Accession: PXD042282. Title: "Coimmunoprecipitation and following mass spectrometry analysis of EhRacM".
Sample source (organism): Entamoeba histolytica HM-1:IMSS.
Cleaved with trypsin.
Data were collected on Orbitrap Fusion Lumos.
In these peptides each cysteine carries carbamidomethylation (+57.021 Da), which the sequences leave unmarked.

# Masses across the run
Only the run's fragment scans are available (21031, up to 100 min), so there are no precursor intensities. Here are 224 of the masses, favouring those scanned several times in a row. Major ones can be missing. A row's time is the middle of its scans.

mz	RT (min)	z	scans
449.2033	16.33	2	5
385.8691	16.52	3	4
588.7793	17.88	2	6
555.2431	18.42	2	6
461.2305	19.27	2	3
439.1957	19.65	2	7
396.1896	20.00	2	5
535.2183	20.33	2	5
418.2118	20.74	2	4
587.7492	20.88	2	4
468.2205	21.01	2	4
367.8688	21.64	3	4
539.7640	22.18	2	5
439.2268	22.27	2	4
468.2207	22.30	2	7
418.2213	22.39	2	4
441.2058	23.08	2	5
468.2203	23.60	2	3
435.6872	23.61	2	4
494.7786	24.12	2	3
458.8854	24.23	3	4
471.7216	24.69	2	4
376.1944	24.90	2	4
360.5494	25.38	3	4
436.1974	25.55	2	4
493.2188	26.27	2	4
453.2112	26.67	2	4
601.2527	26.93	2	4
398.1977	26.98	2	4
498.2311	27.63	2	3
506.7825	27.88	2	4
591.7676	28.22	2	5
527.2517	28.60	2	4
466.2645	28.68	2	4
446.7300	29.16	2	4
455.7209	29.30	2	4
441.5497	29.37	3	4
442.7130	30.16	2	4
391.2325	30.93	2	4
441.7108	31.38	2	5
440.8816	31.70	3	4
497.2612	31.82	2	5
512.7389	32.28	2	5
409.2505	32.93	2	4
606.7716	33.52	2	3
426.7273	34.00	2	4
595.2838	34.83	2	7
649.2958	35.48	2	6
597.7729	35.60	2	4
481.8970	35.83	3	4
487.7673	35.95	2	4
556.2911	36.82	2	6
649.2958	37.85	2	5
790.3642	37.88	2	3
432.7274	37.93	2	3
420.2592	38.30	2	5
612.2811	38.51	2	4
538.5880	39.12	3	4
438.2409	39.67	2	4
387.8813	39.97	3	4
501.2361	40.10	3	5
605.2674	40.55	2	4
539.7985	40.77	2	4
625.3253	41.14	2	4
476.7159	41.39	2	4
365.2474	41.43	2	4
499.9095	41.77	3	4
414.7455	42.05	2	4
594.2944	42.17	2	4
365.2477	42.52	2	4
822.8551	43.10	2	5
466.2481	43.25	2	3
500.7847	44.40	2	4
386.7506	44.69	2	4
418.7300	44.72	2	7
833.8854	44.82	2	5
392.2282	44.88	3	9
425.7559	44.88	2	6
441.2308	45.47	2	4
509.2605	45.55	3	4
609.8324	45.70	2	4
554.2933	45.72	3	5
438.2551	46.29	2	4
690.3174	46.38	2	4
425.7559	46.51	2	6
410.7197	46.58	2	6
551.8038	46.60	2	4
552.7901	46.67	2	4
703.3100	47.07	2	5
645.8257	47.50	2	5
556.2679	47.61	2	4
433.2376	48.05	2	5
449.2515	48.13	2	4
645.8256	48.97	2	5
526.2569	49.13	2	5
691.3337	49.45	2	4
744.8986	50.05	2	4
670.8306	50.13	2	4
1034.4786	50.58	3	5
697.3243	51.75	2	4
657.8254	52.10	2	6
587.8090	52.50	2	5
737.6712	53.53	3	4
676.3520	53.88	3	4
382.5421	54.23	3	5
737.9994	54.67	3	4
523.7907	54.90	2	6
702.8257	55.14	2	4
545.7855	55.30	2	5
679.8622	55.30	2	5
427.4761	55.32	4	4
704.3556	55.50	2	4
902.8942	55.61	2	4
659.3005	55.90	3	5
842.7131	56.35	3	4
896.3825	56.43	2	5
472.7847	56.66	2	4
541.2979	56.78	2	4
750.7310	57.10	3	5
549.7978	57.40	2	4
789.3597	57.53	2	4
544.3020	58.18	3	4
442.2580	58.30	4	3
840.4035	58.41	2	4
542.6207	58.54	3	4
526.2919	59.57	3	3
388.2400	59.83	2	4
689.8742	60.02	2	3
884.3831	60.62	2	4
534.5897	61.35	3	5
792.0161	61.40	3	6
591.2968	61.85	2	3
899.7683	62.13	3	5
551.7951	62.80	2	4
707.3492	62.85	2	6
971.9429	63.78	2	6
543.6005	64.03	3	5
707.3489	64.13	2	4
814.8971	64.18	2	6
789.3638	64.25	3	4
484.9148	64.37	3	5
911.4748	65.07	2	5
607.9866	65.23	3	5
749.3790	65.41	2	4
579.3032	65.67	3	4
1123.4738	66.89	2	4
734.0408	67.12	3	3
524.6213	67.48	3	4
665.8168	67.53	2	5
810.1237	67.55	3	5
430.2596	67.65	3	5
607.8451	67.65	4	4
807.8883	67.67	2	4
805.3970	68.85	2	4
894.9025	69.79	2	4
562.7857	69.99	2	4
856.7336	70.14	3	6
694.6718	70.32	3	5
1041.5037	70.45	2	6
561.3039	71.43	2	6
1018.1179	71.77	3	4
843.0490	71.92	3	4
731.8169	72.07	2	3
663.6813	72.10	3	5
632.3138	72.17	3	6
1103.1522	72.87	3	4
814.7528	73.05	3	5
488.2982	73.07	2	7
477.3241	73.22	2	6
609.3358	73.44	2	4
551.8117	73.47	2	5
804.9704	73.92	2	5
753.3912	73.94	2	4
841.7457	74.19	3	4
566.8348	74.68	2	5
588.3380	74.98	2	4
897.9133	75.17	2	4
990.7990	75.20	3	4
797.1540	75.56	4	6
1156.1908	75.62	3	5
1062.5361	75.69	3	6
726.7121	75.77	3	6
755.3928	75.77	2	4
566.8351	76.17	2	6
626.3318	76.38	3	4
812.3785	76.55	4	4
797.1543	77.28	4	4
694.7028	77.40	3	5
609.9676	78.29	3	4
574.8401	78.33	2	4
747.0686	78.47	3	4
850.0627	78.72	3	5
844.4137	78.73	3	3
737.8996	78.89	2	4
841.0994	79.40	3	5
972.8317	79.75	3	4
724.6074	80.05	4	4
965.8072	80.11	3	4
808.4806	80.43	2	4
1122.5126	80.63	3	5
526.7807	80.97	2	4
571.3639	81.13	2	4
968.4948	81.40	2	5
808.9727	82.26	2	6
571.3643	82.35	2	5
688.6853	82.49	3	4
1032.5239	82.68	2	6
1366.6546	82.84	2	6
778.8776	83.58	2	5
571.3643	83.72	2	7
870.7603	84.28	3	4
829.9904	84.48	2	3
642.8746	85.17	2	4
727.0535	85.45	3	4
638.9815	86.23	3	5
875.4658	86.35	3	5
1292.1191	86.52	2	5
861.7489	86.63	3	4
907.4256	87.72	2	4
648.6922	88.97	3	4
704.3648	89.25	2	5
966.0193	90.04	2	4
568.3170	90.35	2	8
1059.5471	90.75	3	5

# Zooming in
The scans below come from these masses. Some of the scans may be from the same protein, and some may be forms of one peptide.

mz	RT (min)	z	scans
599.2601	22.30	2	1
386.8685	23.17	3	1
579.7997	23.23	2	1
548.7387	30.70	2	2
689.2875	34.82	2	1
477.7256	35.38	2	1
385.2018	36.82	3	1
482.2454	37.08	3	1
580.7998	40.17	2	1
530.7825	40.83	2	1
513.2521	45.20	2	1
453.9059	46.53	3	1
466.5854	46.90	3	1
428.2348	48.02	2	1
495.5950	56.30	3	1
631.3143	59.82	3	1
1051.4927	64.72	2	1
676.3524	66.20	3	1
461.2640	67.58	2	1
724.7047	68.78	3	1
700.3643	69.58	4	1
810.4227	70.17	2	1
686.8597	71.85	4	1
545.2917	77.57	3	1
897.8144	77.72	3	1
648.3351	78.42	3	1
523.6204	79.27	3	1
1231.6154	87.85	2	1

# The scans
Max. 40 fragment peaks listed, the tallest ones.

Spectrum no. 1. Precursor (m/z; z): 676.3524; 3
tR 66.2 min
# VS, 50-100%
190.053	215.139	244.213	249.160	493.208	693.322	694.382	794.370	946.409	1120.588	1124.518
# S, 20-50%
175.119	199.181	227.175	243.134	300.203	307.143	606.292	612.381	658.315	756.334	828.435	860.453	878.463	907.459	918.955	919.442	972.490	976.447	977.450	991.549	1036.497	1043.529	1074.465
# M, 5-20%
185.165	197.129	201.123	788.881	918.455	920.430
Fragment ions: y2 (307.143), y4 (493.208), y5 (606.292), y6 (693.322), b6 (694.382), y7 (794.370), b8-18 (860.453), b8 (878.463), y8 (907.459), b9 (991.549), y9 (1036.497), b10 (1120.588)
Candidate peptides:
  KPEEPLPSLEITSLGECK - 0.99

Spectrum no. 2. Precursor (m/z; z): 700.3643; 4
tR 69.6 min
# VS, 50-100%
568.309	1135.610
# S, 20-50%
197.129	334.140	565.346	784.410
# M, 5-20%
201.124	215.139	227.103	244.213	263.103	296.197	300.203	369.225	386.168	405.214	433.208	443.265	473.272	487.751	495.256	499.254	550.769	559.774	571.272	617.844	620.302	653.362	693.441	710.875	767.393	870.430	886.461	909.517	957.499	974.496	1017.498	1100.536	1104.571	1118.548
Fragment ions: int VP (197.129), int TI (215.139), int PE (227.103), int DF (263.103), int FDA (334.140), y3 (369.225), b4 (386.168), int FDAV (433.208), b5 (499.254), b10-18^2 (550.769), b10^2 (559.774), y5 (565.346), y10^2 (568.309), int PESEK (571.272), y11^2 (617.844), y12^2 (653.362), y6 (693.441), y13^2 (710.875), y14^2 (784.410), b8 (870.430), y8 (909.517), b9 (1017.498), b10-18 (1100.536), b10 (1118.548), y10 (1135.610)
Candidate peptides:
  VGNDLKQDFTIFDAVPESEKPVPPR - 0.99

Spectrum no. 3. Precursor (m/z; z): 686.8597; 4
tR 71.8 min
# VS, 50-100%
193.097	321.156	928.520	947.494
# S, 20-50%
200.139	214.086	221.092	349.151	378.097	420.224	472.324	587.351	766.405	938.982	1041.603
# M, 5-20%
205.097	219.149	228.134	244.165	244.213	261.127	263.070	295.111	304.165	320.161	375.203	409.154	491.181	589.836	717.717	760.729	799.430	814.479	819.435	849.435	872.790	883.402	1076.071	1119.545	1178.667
Fragment ions: int GY-28 (193.097), int AK (200.139), int FG (205.097), int GY (221.092), int IN (228.134), int VFG (304.165), int GYV (320.161), a4 (321.156), b4 (349.151), int VFGA (375.203), y4 (472.324), y5 (587.351), y10^2 (589.836), y20^3 (766.405), y21^3 (799.430), y7 (814.479), y14^2 (849.435), y23^3 (872.790), y8 (928.520), y16-17^2 (938.982), y16^2 (947.494), y9 (1041.603), y10 (1178.667)
Candidate peptides:
  GAGYVFGAKPVEEFNHINNIDLIAR - 0.90

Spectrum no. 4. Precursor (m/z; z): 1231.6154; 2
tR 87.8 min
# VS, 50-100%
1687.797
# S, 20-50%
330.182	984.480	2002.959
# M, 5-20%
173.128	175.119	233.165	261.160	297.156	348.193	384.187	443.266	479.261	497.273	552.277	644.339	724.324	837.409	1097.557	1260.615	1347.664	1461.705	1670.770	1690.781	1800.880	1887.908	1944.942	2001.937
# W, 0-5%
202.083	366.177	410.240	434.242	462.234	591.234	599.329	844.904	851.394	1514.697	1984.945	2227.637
Fragment ions: y1 (175.119), int NS (202.083), a2 (233.165), b2 (261.160), b3-18 (330.182), b3 (348.193), b4-18 (443.266), y4 (552.277), b7-18 (644.339), y6 (724.324), y7 (837.409), y8 (984.480), y9 (1097.557), y10 (1260.615), y11 (1347.664), y12 (1461.705), y14-17 (1670.770), y14 (1687.797), y15 (1800.880), y16 (1887.908), y17 (1944.942), y18-17 (1984.945), y18 (2001.937)
Candidate peptides:
  LFSIGGSLPENSYIFLGDYVDR - 0.99

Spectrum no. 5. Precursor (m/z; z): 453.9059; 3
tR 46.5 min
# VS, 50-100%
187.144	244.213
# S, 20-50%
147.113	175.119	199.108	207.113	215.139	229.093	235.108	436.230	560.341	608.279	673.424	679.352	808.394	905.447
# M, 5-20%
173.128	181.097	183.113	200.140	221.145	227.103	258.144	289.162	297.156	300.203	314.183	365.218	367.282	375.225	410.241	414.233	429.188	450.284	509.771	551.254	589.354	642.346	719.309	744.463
Fragment ions: y1 (175.119), b3 (229.093), y3 (450.284), y8^2 (509.771), y5 (679.352), y6 (808.394), y7 (905.447)
Candidate peptides:
  GGNILPENDFKR - 0.99

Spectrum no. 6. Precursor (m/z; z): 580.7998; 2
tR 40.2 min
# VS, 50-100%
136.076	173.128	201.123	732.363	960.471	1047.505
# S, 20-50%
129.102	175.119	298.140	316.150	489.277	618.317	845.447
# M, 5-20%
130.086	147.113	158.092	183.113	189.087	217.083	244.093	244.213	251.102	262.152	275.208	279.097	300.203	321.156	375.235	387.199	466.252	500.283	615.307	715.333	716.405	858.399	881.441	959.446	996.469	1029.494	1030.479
Fragment ions: y1-17 (158.092), a2 (173.128), y1 (175.119), b2-18 (183.113), b2 (201.123), int NE (244.093), y2 (262.152), b3-18 (298.140), b3 (316.150), y3 (375.235), y4 (489.277), y5 (618.317), y6-17 (715.333), y6 (732.363), y7 (845.447), b8-18 (881.441), y8 (960.471), y9-18 (1029.494), y9-17 (1030.479), y9 (1047.505)
Candidate peptides:
  LSDINENLSR - 0.99

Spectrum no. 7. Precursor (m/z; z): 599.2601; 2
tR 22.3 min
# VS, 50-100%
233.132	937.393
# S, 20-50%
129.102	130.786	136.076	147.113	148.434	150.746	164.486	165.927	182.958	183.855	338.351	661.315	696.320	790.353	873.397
Fragment ions: y1-18 (129.102), y1 (147.113), a2 (233.132), y6 (661.315), y7 (790.353), y8-64 (873.397), y8 (937.393)
Candidate peptides:
  M(ox)LM(ox)EAEENAK - 0.90

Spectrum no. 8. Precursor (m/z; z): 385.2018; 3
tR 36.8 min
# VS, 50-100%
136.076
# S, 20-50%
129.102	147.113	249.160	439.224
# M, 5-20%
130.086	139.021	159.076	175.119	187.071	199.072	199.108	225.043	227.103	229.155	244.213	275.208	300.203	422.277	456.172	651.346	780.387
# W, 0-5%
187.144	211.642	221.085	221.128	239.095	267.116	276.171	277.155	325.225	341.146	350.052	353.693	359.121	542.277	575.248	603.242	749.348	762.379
Fragment ions: y1-18 (129.102), y1-17 (130.086), immonium Y (136.076), y1 (147.113), int PE-28 (199.108), y3^2 (211.642), int PE (227.103), a2 (249.160), y2 (275.208), int FK (276.171), b2 (277.155), int PEN (341.146), int END (359.121), y3 (422.277), y7^2 (439.224), int PEND (456.172), int PENDF (603.242), y5 (651.346), y6-18 (762.379), y6 (780.387)
Candidate peptides:
  YLPENDFKK - 0.99

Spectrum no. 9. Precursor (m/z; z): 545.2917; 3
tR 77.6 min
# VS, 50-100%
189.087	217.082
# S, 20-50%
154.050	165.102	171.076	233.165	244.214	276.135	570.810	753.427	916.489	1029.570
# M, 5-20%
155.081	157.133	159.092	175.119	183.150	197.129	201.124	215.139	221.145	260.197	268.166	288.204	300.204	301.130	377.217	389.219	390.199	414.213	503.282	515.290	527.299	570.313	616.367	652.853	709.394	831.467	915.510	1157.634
Fragment ions: a2 (189.087), b2 (217.082), int FQ (276.135), int YH (301.130), y6^2 (377.217), int LFQ (389.219), y3 (390.199), int LYH (414.213), y4 (503.282), y8^2 (515.290), int LYHL (527.299), y9-18^2 (570.313), y9-17^2 (570.810), y5 (616.367), y10^2 (652.853), y11^2 (709.394), y6 (753.427), y7 (916.489), y8 (1029.570), y9 (1157.634)
Candidate peptides:
  SELFQLYHLLNEK - 0.99

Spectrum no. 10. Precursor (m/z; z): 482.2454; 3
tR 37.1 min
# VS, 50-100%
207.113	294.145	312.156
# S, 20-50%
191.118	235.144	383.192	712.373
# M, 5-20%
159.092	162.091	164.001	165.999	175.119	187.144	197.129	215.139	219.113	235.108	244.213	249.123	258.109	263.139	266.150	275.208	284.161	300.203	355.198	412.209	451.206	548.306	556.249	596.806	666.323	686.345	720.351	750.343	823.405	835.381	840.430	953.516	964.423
Fragment ions: a2 (207.113), b2 (235.108), y7-17^2 (412.209), y10-18^2 (596.806), y6 (712.373), y7-17 (823.405), y7 (840.430), y8 (953.516)
Candidate peptides:
  SFQEIQSNNHLK - 0.90

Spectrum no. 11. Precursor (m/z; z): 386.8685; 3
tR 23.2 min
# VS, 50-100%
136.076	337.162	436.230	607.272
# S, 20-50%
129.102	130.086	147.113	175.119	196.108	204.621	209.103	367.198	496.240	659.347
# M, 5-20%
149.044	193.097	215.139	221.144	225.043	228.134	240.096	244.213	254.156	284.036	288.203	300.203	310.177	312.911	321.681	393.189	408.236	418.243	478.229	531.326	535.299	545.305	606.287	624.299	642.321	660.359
Fragment ions: y1-18 (129.102), y1-17 (130.086), immonium Y (136.076), y1 (147.113), b2 (209.103), int QV (228.134), y2 (310.177), b3 (337.162), y3 (367.198), a4 (408.236), b4 (436.230), y4-18 (478.229), y4 (496.240), b5 (535.299), y5-18 (606.287), y5-17 (607.272), y5 (624.299)
Candidate peptides:
  AHQVVQEGYK - 0.99

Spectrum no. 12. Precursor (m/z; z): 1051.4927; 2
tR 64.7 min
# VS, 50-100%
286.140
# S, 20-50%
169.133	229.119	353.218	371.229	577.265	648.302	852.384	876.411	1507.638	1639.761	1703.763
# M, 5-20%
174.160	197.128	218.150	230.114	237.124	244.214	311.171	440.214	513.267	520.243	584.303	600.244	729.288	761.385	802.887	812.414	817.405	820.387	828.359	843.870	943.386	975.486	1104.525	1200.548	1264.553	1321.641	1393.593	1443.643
Fragment ions: int PV-28 (169.133), int PV (197.128), b2 (229.119), b3 (286.140), int PVN (311.171), int PVNE (440.214), y5-64 (513.267), y4 (520.243), y5 (577.265), y6-64 (584.303), int PVNEC (600.244), y6 (648.302), int PVNECE (729.288), y7 (761.385), y8-64 (812.414), y15-64^2 (820.387), y15-17^2 (843.870), y15^2 (852.384), y8 (876.411), y9 (975.486), y10 (1104.525), y11-64 (1200.548), y11 (1264.553), y12 (1393.593), y13-64 (1443.643), y13 (1507.638), y15-64 (1639.761), y15 (1703.763)
Candidate peptides:
  IDGIPVNECEVDLAGPM(ox)EK - 0.99

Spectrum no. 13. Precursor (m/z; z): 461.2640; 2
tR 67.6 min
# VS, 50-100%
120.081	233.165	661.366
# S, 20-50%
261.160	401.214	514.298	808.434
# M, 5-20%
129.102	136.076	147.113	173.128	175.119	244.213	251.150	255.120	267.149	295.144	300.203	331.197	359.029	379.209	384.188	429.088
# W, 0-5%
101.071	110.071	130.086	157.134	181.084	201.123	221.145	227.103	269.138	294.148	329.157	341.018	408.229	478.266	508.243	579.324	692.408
Fragment ions: immonium F (120.081), y1 (175.119), int PE (227.103), a2 (233.165), b2 (261.160), int FF-28 (267.149), int FF (295.144), y3-17 (384.188), y3 (401.214), b3 (408.229), y4 (514.298), y5 (661.366), y6 (808.434)
Candidate peptides:
  IFFIPER - 0.99

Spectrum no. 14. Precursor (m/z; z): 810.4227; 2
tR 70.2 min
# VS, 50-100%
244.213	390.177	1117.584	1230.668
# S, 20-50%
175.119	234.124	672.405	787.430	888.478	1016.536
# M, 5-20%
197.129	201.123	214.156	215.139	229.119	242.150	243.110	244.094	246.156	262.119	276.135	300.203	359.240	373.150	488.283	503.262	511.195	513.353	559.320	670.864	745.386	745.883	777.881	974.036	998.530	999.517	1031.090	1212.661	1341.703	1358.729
Fragment ions: y1 (175.119), int LT-18 (197.129), int DL-28 (201.123), int QL-28 (214.156), int LT (215.139), int DL (229.119), a2 (234.124), int QL (242.150), y2 (246.156), b2 (262.119), int FQ (276.135), y3 (359.240), b3-17 (373.150), b3 (390.177), y4 (488.283), b4 (503.262), y5 (559.320), y12-18^2 (670.864), y6 (672.405), y7 (787.430), y8 (888.478), y9-18 (998.530), y9-17 (999.517), y9 (1016.536), y10 (1117.584), y11-18 (1212.661), y11 (1230.668), y12-17 (1341.703), y12 (1358.729)
Candidate peptides:
  NFQLTQTDLAEIAR - 0.99

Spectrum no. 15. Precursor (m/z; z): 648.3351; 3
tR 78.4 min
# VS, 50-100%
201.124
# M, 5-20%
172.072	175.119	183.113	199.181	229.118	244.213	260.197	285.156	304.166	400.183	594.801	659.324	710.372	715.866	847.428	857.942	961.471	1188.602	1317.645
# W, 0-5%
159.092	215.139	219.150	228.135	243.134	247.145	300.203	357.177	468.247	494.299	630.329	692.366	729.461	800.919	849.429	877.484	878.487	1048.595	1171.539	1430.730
Fragment ions: int NG (172.072), a2 (201.124), int IE-28 (215.139), int LN (228.135), b2 (229.118), int IE (243.134), y2 (260.197), int LNG (285.156), int IEN (357.177), b4 (400.183), y4 (494.299), y10^2 (594.801), y11^2 (659.324), y6-18 (692.366), y6 (710.372), y12^2 (715.866), y14^2 (800.919), y7 (847.428), y15-17^2 (849.429), y15^2 (857.942), y8 (961.471), y10 (1188.602), y11 (1317.645), y12 (1430.730)
Candidate peptides:
  DLNGIIENLNHTDAYLK - 0.99

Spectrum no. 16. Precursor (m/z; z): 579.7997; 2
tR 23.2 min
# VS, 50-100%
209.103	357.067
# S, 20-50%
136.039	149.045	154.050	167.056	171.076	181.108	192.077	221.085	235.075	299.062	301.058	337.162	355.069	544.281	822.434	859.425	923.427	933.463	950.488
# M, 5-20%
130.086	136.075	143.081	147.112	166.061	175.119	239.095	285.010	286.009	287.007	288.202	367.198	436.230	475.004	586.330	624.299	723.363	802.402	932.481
The same neutral mass as scan 11, in a different charge state and at about the same time. Recurring here: that scan's b2, b3, b4, y1, y3 and y5.
Fragment ions: y1-17 (130.086), immonium Y (136.075), y1 (147.112), a2 (181.108), b2 (209.103), b3 (337.162), y3 (367.198), b4 (436.230), y9^2 (544.281), y5 (624.299), y6 (723.363), y7 (822.434), y8-18 (932.481), y8-17 (933.463), y8 (950.488)
Candidate peptides:
  AHQVVQEGYK - 0.99

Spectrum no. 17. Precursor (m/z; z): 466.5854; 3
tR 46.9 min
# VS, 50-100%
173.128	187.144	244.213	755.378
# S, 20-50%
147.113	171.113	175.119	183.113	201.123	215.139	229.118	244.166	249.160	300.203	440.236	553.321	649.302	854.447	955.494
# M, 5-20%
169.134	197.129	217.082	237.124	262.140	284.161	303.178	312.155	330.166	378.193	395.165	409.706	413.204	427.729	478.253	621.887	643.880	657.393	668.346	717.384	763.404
Fragment ions: y1 (175.119), int TL-28 (187.144), int TL-18 (197.129), a2 (201.123), int TL (215.139), int DT (217.082), b2 (229.118), y2 (303.178), b3-18 (312.155), b3 (330.166), y6^2 (378.193), y7^2 (427.729), y3 (440.236), y8^2 (478.253), y4 (553.321), y5 (668.346), y6 (755.378), y7 (854.447), y8 (955.494)
Candidate peptides:
  LDTLTVSDIHQR - 0.99

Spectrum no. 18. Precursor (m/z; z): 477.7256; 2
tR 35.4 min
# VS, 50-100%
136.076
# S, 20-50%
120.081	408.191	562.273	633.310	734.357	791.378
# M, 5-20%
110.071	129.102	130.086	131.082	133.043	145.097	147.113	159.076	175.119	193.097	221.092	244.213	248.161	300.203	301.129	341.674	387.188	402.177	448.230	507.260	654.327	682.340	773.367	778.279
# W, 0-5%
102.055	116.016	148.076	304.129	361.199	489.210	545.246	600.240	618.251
Fragment ions: int GT-28 (131.082), immonium Y (136.076), int GT (159.076), y1 (175.119), a2 (193.097), b2 (221.092), b3-18 (304.129), y2 (361.199), y7-18^2 (387.188), y3 (448.230), b5-18 (489.210), y4-17 (545.246), y4 (562.273), y5 (633.310), y6 (734.357), y7-18 (773.367), y7 (791.378)
Candidate peptides:
  YGTANSWR - 0.99
Further peaks fit a co-eluting peptide: TYHSECFVCTK [z=3] - y1 (147.113), y2 (248.161), b3 (402.177), y3 (408.191), y4 (507.260), b5 (618.251), y5 (654.327), b6 (778.279)

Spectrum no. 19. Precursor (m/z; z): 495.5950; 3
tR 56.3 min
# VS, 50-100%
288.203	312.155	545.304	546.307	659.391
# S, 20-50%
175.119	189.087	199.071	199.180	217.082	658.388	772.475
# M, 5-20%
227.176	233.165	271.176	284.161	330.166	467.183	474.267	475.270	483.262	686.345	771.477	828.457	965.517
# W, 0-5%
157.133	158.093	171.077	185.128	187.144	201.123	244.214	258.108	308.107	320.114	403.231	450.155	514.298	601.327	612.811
Fragment ions: y1-17 (158.093), y1 (175.119), a2 (233.165), y2-17 (271.176), y2 (288.203), y9^2 (483.262), y4 (514.298), y5 (601.327), y11^2 (612.811), y12^2 (686.345), y8 (828.457), y9 (965.517)
Candidate peptides:
  IFCVHGGLSPEIR - 0.99
Further peaks fit a co-eluting peptide: DTLIAADLR [z=2] - b2 (217.082), b3 (330.166), y3 (403.231), y4 (474.267), y5 (545.304), y6 (658.388), y7 (771.477)

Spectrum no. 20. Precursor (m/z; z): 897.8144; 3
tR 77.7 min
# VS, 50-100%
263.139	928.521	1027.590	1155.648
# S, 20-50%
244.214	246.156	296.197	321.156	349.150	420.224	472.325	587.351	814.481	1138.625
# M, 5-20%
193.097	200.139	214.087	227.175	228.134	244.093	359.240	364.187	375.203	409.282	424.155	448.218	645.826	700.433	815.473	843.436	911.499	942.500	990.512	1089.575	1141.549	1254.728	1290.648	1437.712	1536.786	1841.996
Fragment ions: int AK (200.139), int LI (227.175), int VQ (228.134), int NE (244.093), y2 (246.156), int YV (263.139), a4 (321.156), b4 (349.150), y3 (359.240), int FVQ (375.203), a5 (420.224), b5 (448.218), y4 (472.325), y5 (587.351), b13^2 (645.826), y6 (700.433), y7 (814.481), y8-17 (911.499), y8 (928.521), y9 (1027.590), y10-17 (1138.625), y10 (1155.648), y11 (1254.728), b13 (1290.648), b14 (1437.712), b15 (1536.786)
Candidate peptides:
  GAGYVFGAKPVNEFVQVNNIDLIAR - 0.99

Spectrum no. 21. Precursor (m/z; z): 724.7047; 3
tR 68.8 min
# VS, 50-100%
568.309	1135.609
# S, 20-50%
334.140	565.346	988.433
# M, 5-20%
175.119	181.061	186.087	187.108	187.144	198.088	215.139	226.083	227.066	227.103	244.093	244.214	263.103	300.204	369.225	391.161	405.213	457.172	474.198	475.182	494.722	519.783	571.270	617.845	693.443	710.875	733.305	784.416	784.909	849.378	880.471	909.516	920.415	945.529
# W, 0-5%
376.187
Relative to scan 2, this peptide measures about 626.34 Da lighter. Recurring here: that scan's y5, y6, y8, y10, y10^2, y11^2, y13^2 and y14^2. Shifted by that mass: that scan's b8 to 244.093 (b2 here), b9 to 391.161 (b3 here).
Fragment ions: y1 (175.119), int TI-28 (187.144), int TI (215.139), b2-18 (226.083), b2-17 (227.066), int PE (227.103), b2 (244.093), int DF (263.103), int FDA (334.140), y3 (369.225), int IFD (376.187), b3 (391.161), b4-18 (474.198), b4-17 (475.182), y9^2 (519.783), y5 (565.346), y10^2 (568.309), int PESEK (571.270), y11^2 (617.845), y6 (693.443), y13^2 (710.875), y14^2 (784.416), b7-18 (849.378), y8 (909.516), b8-18 (920.415), y10 (1135.609)
Candidate peptides:
  QDFTIFDAVPESEKPVPPR - 0.99

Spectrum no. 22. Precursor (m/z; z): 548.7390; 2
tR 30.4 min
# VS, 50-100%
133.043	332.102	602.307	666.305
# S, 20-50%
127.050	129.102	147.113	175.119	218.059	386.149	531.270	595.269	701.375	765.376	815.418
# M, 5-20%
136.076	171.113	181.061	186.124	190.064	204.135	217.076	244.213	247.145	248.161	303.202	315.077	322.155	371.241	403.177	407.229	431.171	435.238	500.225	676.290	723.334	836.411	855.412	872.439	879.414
Fragment ions: a1 (133.043), int VA (171.113), y1 (175.119), a2 (190.064), b2 (218.059), b3-17 (315.077), y2 (322.155), b3 (332.102), y3-64 (371.241), a4 (403.177), b4 (431.171), y3 (435.238), y4-64 (531.270), y4 (595.269), y5-64 (602.307), y5 (666.305), y6-64 (701.375), y6 (765.376), y7-64 (815.418), y8-64 (872.439), y7 (879.414)
Candidate peptides:
  CGNVACIM(ox)R - 0.99

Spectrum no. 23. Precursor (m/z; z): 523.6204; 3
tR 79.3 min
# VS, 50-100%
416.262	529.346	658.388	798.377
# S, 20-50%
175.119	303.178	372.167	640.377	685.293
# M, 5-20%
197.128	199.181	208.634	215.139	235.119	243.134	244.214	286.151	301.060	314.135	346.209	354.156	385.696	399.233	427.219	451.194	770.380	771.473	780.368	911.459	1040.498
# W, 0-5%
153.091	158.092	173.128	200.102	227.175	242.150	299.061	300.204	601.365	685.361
Fragment ions: y1-17 (158.092), y1 (175.119), int LL-28 (199.181), y3^2 (208.634), int LE-28 (215.139), int LL (227.175), int HP (235.119), int IQ (242.150), int LE (243.134), y2-17 (286.151), y2 (303.178), int PTD (314.135), b3-18 (354.156), b3 (372.167), y3-17 (399.233), y3 (416.262), int PTDL (427.219), int HPTD (451.194), y4 (529.346), y5-18 (640.377), y5 (658.388), b6 (685.293), a7 (770.380), y6 (771.473), b7-18 (780.368), b7 (798.377), b8 (911.459), b9 (1040.498)
Candidate peptides:
  SFHPTDLLEIIQR - 0.99

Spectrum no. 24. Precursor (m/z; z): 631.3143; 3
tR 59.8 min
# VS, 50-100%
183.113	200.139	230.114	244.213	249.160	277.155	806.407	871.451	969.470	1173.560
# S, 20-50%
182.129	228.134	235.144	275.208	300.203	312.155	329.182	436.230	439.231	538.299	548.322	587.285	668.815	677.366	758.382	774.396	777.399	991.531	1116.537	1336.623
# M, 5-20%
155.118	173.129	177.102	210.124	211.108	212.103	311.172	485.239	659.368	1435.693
Fragment ions: a2 (200.139), b2-18 (210.124), b2-17 (211.108), int TQ-18 (212.103), b2 (228.134), int TQ (230.114), y2 (275.208), b3-18 (311.172), b3-17 (312.155), b3 (329.182), b4-18 (439.231), y7^2 (485.239), b5-18 (538.299), y4 (548.322), y9^2 (587.285), y10^2 (668.815), y5 (677.366), b7-18 (758.382), y6 (806.407), y7 (969.470), y8 (1116.537), y9 (1173.560), y10 (1336.623), y11 (1435.693)
Candidate peptides:
  QVTQVYGFYEECIKK - 0.99

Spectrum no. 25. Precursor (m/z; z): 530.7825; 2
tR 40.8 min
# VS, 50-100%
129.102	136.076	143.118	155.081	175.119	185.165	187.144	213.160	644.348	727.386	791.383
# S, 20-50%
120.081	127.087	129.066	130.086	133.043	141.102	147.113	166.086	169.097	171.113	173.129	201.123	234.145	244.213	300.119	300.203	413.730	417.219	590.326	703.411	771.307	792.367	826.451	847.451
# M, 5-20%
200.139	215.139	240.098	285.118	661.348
Fragment ions: a2 (143.118), b2 (171.113), y1 (175.119), b4 (417.219), b6 (644.348), y6-64 (727.386), y6 (791.383), y7-64 (826.451)
Candidate peptides:
  GLVM(ox)NLQNR - 0.99

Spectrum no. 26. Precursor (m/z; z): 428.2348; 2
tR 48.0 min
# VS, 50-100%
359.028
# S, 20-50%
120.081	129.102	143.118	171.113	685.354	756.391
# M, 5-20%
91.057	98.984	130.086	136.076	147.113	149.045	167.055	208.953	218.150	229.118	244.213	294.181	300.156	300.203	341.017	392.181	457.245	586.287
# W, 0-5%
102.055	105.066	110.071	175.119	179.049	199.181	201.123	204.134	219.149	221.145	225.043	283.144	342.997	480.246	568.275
Fragment ions: immonium E (102.055), immonium F (120.081), y1-18 (129.102), y1-17 (130.086), immonium Y (136.076), a2 (143.118), y1 (147.113), b2 (171.113), int VE-28 (201.123), int VE (229.118), y2 (294.181), int AVE (300.156), int VEY (392.181), y3 (457.245), y4-18 (568.275), y4 (586.287), y5 (685.354), y6 (756.391)
Candidate peptides:
  VAVEYFK - 0.99

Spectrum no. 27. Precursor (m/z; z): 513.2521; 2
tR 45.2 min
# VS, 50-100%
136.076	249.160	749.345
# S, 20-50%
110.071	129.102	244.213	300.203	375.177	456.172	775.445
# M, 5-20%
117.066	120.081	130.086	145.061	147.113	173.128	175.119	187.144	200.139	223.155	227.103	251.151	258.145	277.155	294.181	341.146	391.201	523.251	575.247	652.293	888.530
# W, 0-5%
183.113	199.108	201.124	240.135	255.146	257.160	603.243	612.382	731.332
Relative to scan 8, the neutral mass is about 128.09 Da lighter. The peaks in common include scan 8's b2 and y1. Shifted by that mass, divided by the ion's charge: that scan's y3 to 294.181 (y2 here), y5 to 523.251 (y4 here), y6 to 652.293 (y5 here), y7^2 to 375.177 (y6^2 here).
Fragment ions: immonium F (120.081), y1-18 (129.102), y1-17 (130.086), immonium Y (136.076), y1 (147.113), int PE-28 (199.108), int PE (227.103), a2 (249.160), b2 (277.155), y2 (294.181), int PEN (341.146), y6^2 (375.177), y3-18 (391.201), int PEND (456.172), y4 (523.251), int PENDF (603.243), y5 (652.293), y6-18 (731.332), y6 (749.345)
Candidate peptides:
  YLPENDFK - 0.99

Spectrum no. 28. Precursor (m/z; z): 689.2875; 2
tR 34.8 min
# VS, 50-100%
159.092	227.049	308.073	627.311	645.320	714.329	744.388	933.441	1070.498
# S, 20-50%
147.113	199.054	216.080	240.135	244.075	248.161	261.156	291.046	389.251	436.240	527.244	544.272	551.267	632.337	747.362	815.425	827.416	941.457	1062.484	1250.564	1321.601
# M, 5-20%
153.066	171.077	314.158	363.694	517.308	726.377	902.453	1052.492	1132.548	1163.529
Fragment ions: y1 (147.113), b2-64 (244.075), y2 (248.161), b2 (308.073), y4 (436.240), y9-17^2 (527.244), y5 (551.267), y6 (714.329), y7 (827.416), y8 (941.457), y9-18 (1052.492), y9 (1070.498)
Candidate peptides:
  CM(ox)ENLYDSTTK - 0.99

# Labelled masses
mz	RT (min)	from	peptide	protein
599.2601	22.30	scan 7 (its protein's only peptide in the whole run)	M(ox)LM(ox)EAEENAK	Vacuolar ATP synthase subunit G (C4M378) (rests on one peptide)
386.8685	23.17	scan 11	AHQVVQEGYK	Serine/threonine-protein phosphatase (C4M6M6)
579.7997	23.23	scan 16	AHQVVQEGYK	Serine/threonine-protein phosphatase (C4M6M6)
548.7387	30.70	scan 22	CGNVACIM(ox)R	Serine/threonine-protein phosphatase (C4M6M6)
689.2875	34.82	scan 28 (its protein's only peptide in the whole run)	CM(ox)ENLYDSTTK	Tetraspanin family protein (C4M9J5) (rests on one peptide)
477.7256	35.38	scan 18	YGTANSWR	Serine/threonine-protein phosphatase (C4M6M6)
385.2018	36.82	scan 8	YLPENDFKK	Serine/threonine-protein phosphatase (C4M6M6)
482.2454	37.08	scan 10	SFQEIQSNNHLK	Uncharacterized protein (C4M1B9)
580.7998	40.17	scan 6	LSDINENLSR	Uncharacterized protein (C4M1B9)
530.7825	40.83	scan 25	GLVM(ox)NLQNR	Phosphofructokinase, putative (C4LVS1)
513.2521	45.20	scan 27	YLPENDFK	Serine/threonine-protein phosphatase (C4M6M6)
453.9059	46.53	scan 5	GGNILPENDFKR	a variant or close relative of Serine/threonine-protein phosphatase (C4M6M6)
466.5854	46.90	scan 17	LDTLTVSDIHQR	Phosphofructokinase, putative (C4LVS1)
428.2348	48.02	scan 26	VAVEYFK	Uncharacterized protein (C4M1B9)
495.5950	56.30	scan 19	IFCVHGGLSPEIR	Serine/threonine-protein phosphatase (C4M6M6)
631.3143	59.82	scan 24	QVTQVYGFYEECIKK	Serine/threonine-protein phosphatase (C4M6M6)
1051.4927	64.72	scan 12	IDGIPVNECEVDLAGPM(ox)EK	Phosphofructokinase, putative (C4LVS1)
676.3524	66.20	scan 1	KPEEPLPSLEITSLGECK	Phosphofructokinase, putative (C4LVS1)
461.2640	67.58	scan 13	IFFIPER	Phosphofructokinase, putative (C4LVS1)
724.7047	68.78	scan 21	QDFTIFDAVPESEKPVPPR	Serine/threonine-protein phosphatase (C4M6M6)
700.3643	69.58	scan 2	VGNDLKQDFTIFDAVPESEKPVPPR	Serine/threonine-protein phosphatase (C4M6M6)
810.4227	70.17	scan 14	NFQLTQTDLAEIAR	AMP deaminase (C4M4W7)
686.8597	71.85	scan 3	GAGYVFGAKPVEEFNHINNIDLIAR	Serine/threonine-protein phosphatase (C4M6M6)
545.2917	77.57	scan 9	SELFQLYHLLNEK	AMP deaminase (C4M4W7)
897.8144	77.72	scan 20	GAGYVFGAKPVNEFVQVNNIDLIAR	a variant or close relative of Serine/threonine-protein phosphatase (C4M6M6)
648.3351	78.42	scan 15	DLNGIIENLNHTDAYLK	Uncharacterized protein (C4M1B9)
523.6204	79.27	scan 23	SFHPTDLLEIIQR	AMP deaminase (C4M4W7)
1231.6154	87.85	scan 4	LFSIGGSLPENSYIFLGDYVDR	Serine/threonine-protein phosphatase (C4M6M6)

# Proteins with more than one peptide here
- Scans 1, 12, 13, 17 and 25: 5 peptides of Phosphofructokinase, putative (EHI_187040, C4LVS1). These scans cover residues 18-35, 59-84, 105-113 and 139-150 of its 439 residues.
- Scans 2, 3, 4, 5, 8, 11, 16, 18, 19, 20, 21, 22, 24 and 27: 13 peptides of Serine/threonine-protein phosphatase (EHI_147500, C4M6M6) or of its close relatives.
- Scans 6, 10, 15 and 26: 4 peptides of Uncharacterized protein (EHI_169970, C4M1B9). These scans cover residues 97-103, 144-155, 192-201 and 212-228 of its 368 residues.
- Scans 9, 14 and 23: 3 peptides of AMP deaminase (EHI_029100, C4M4W7). These scans cover residues 768-780, 808-820 and 1175-1188 of its 1261 residues.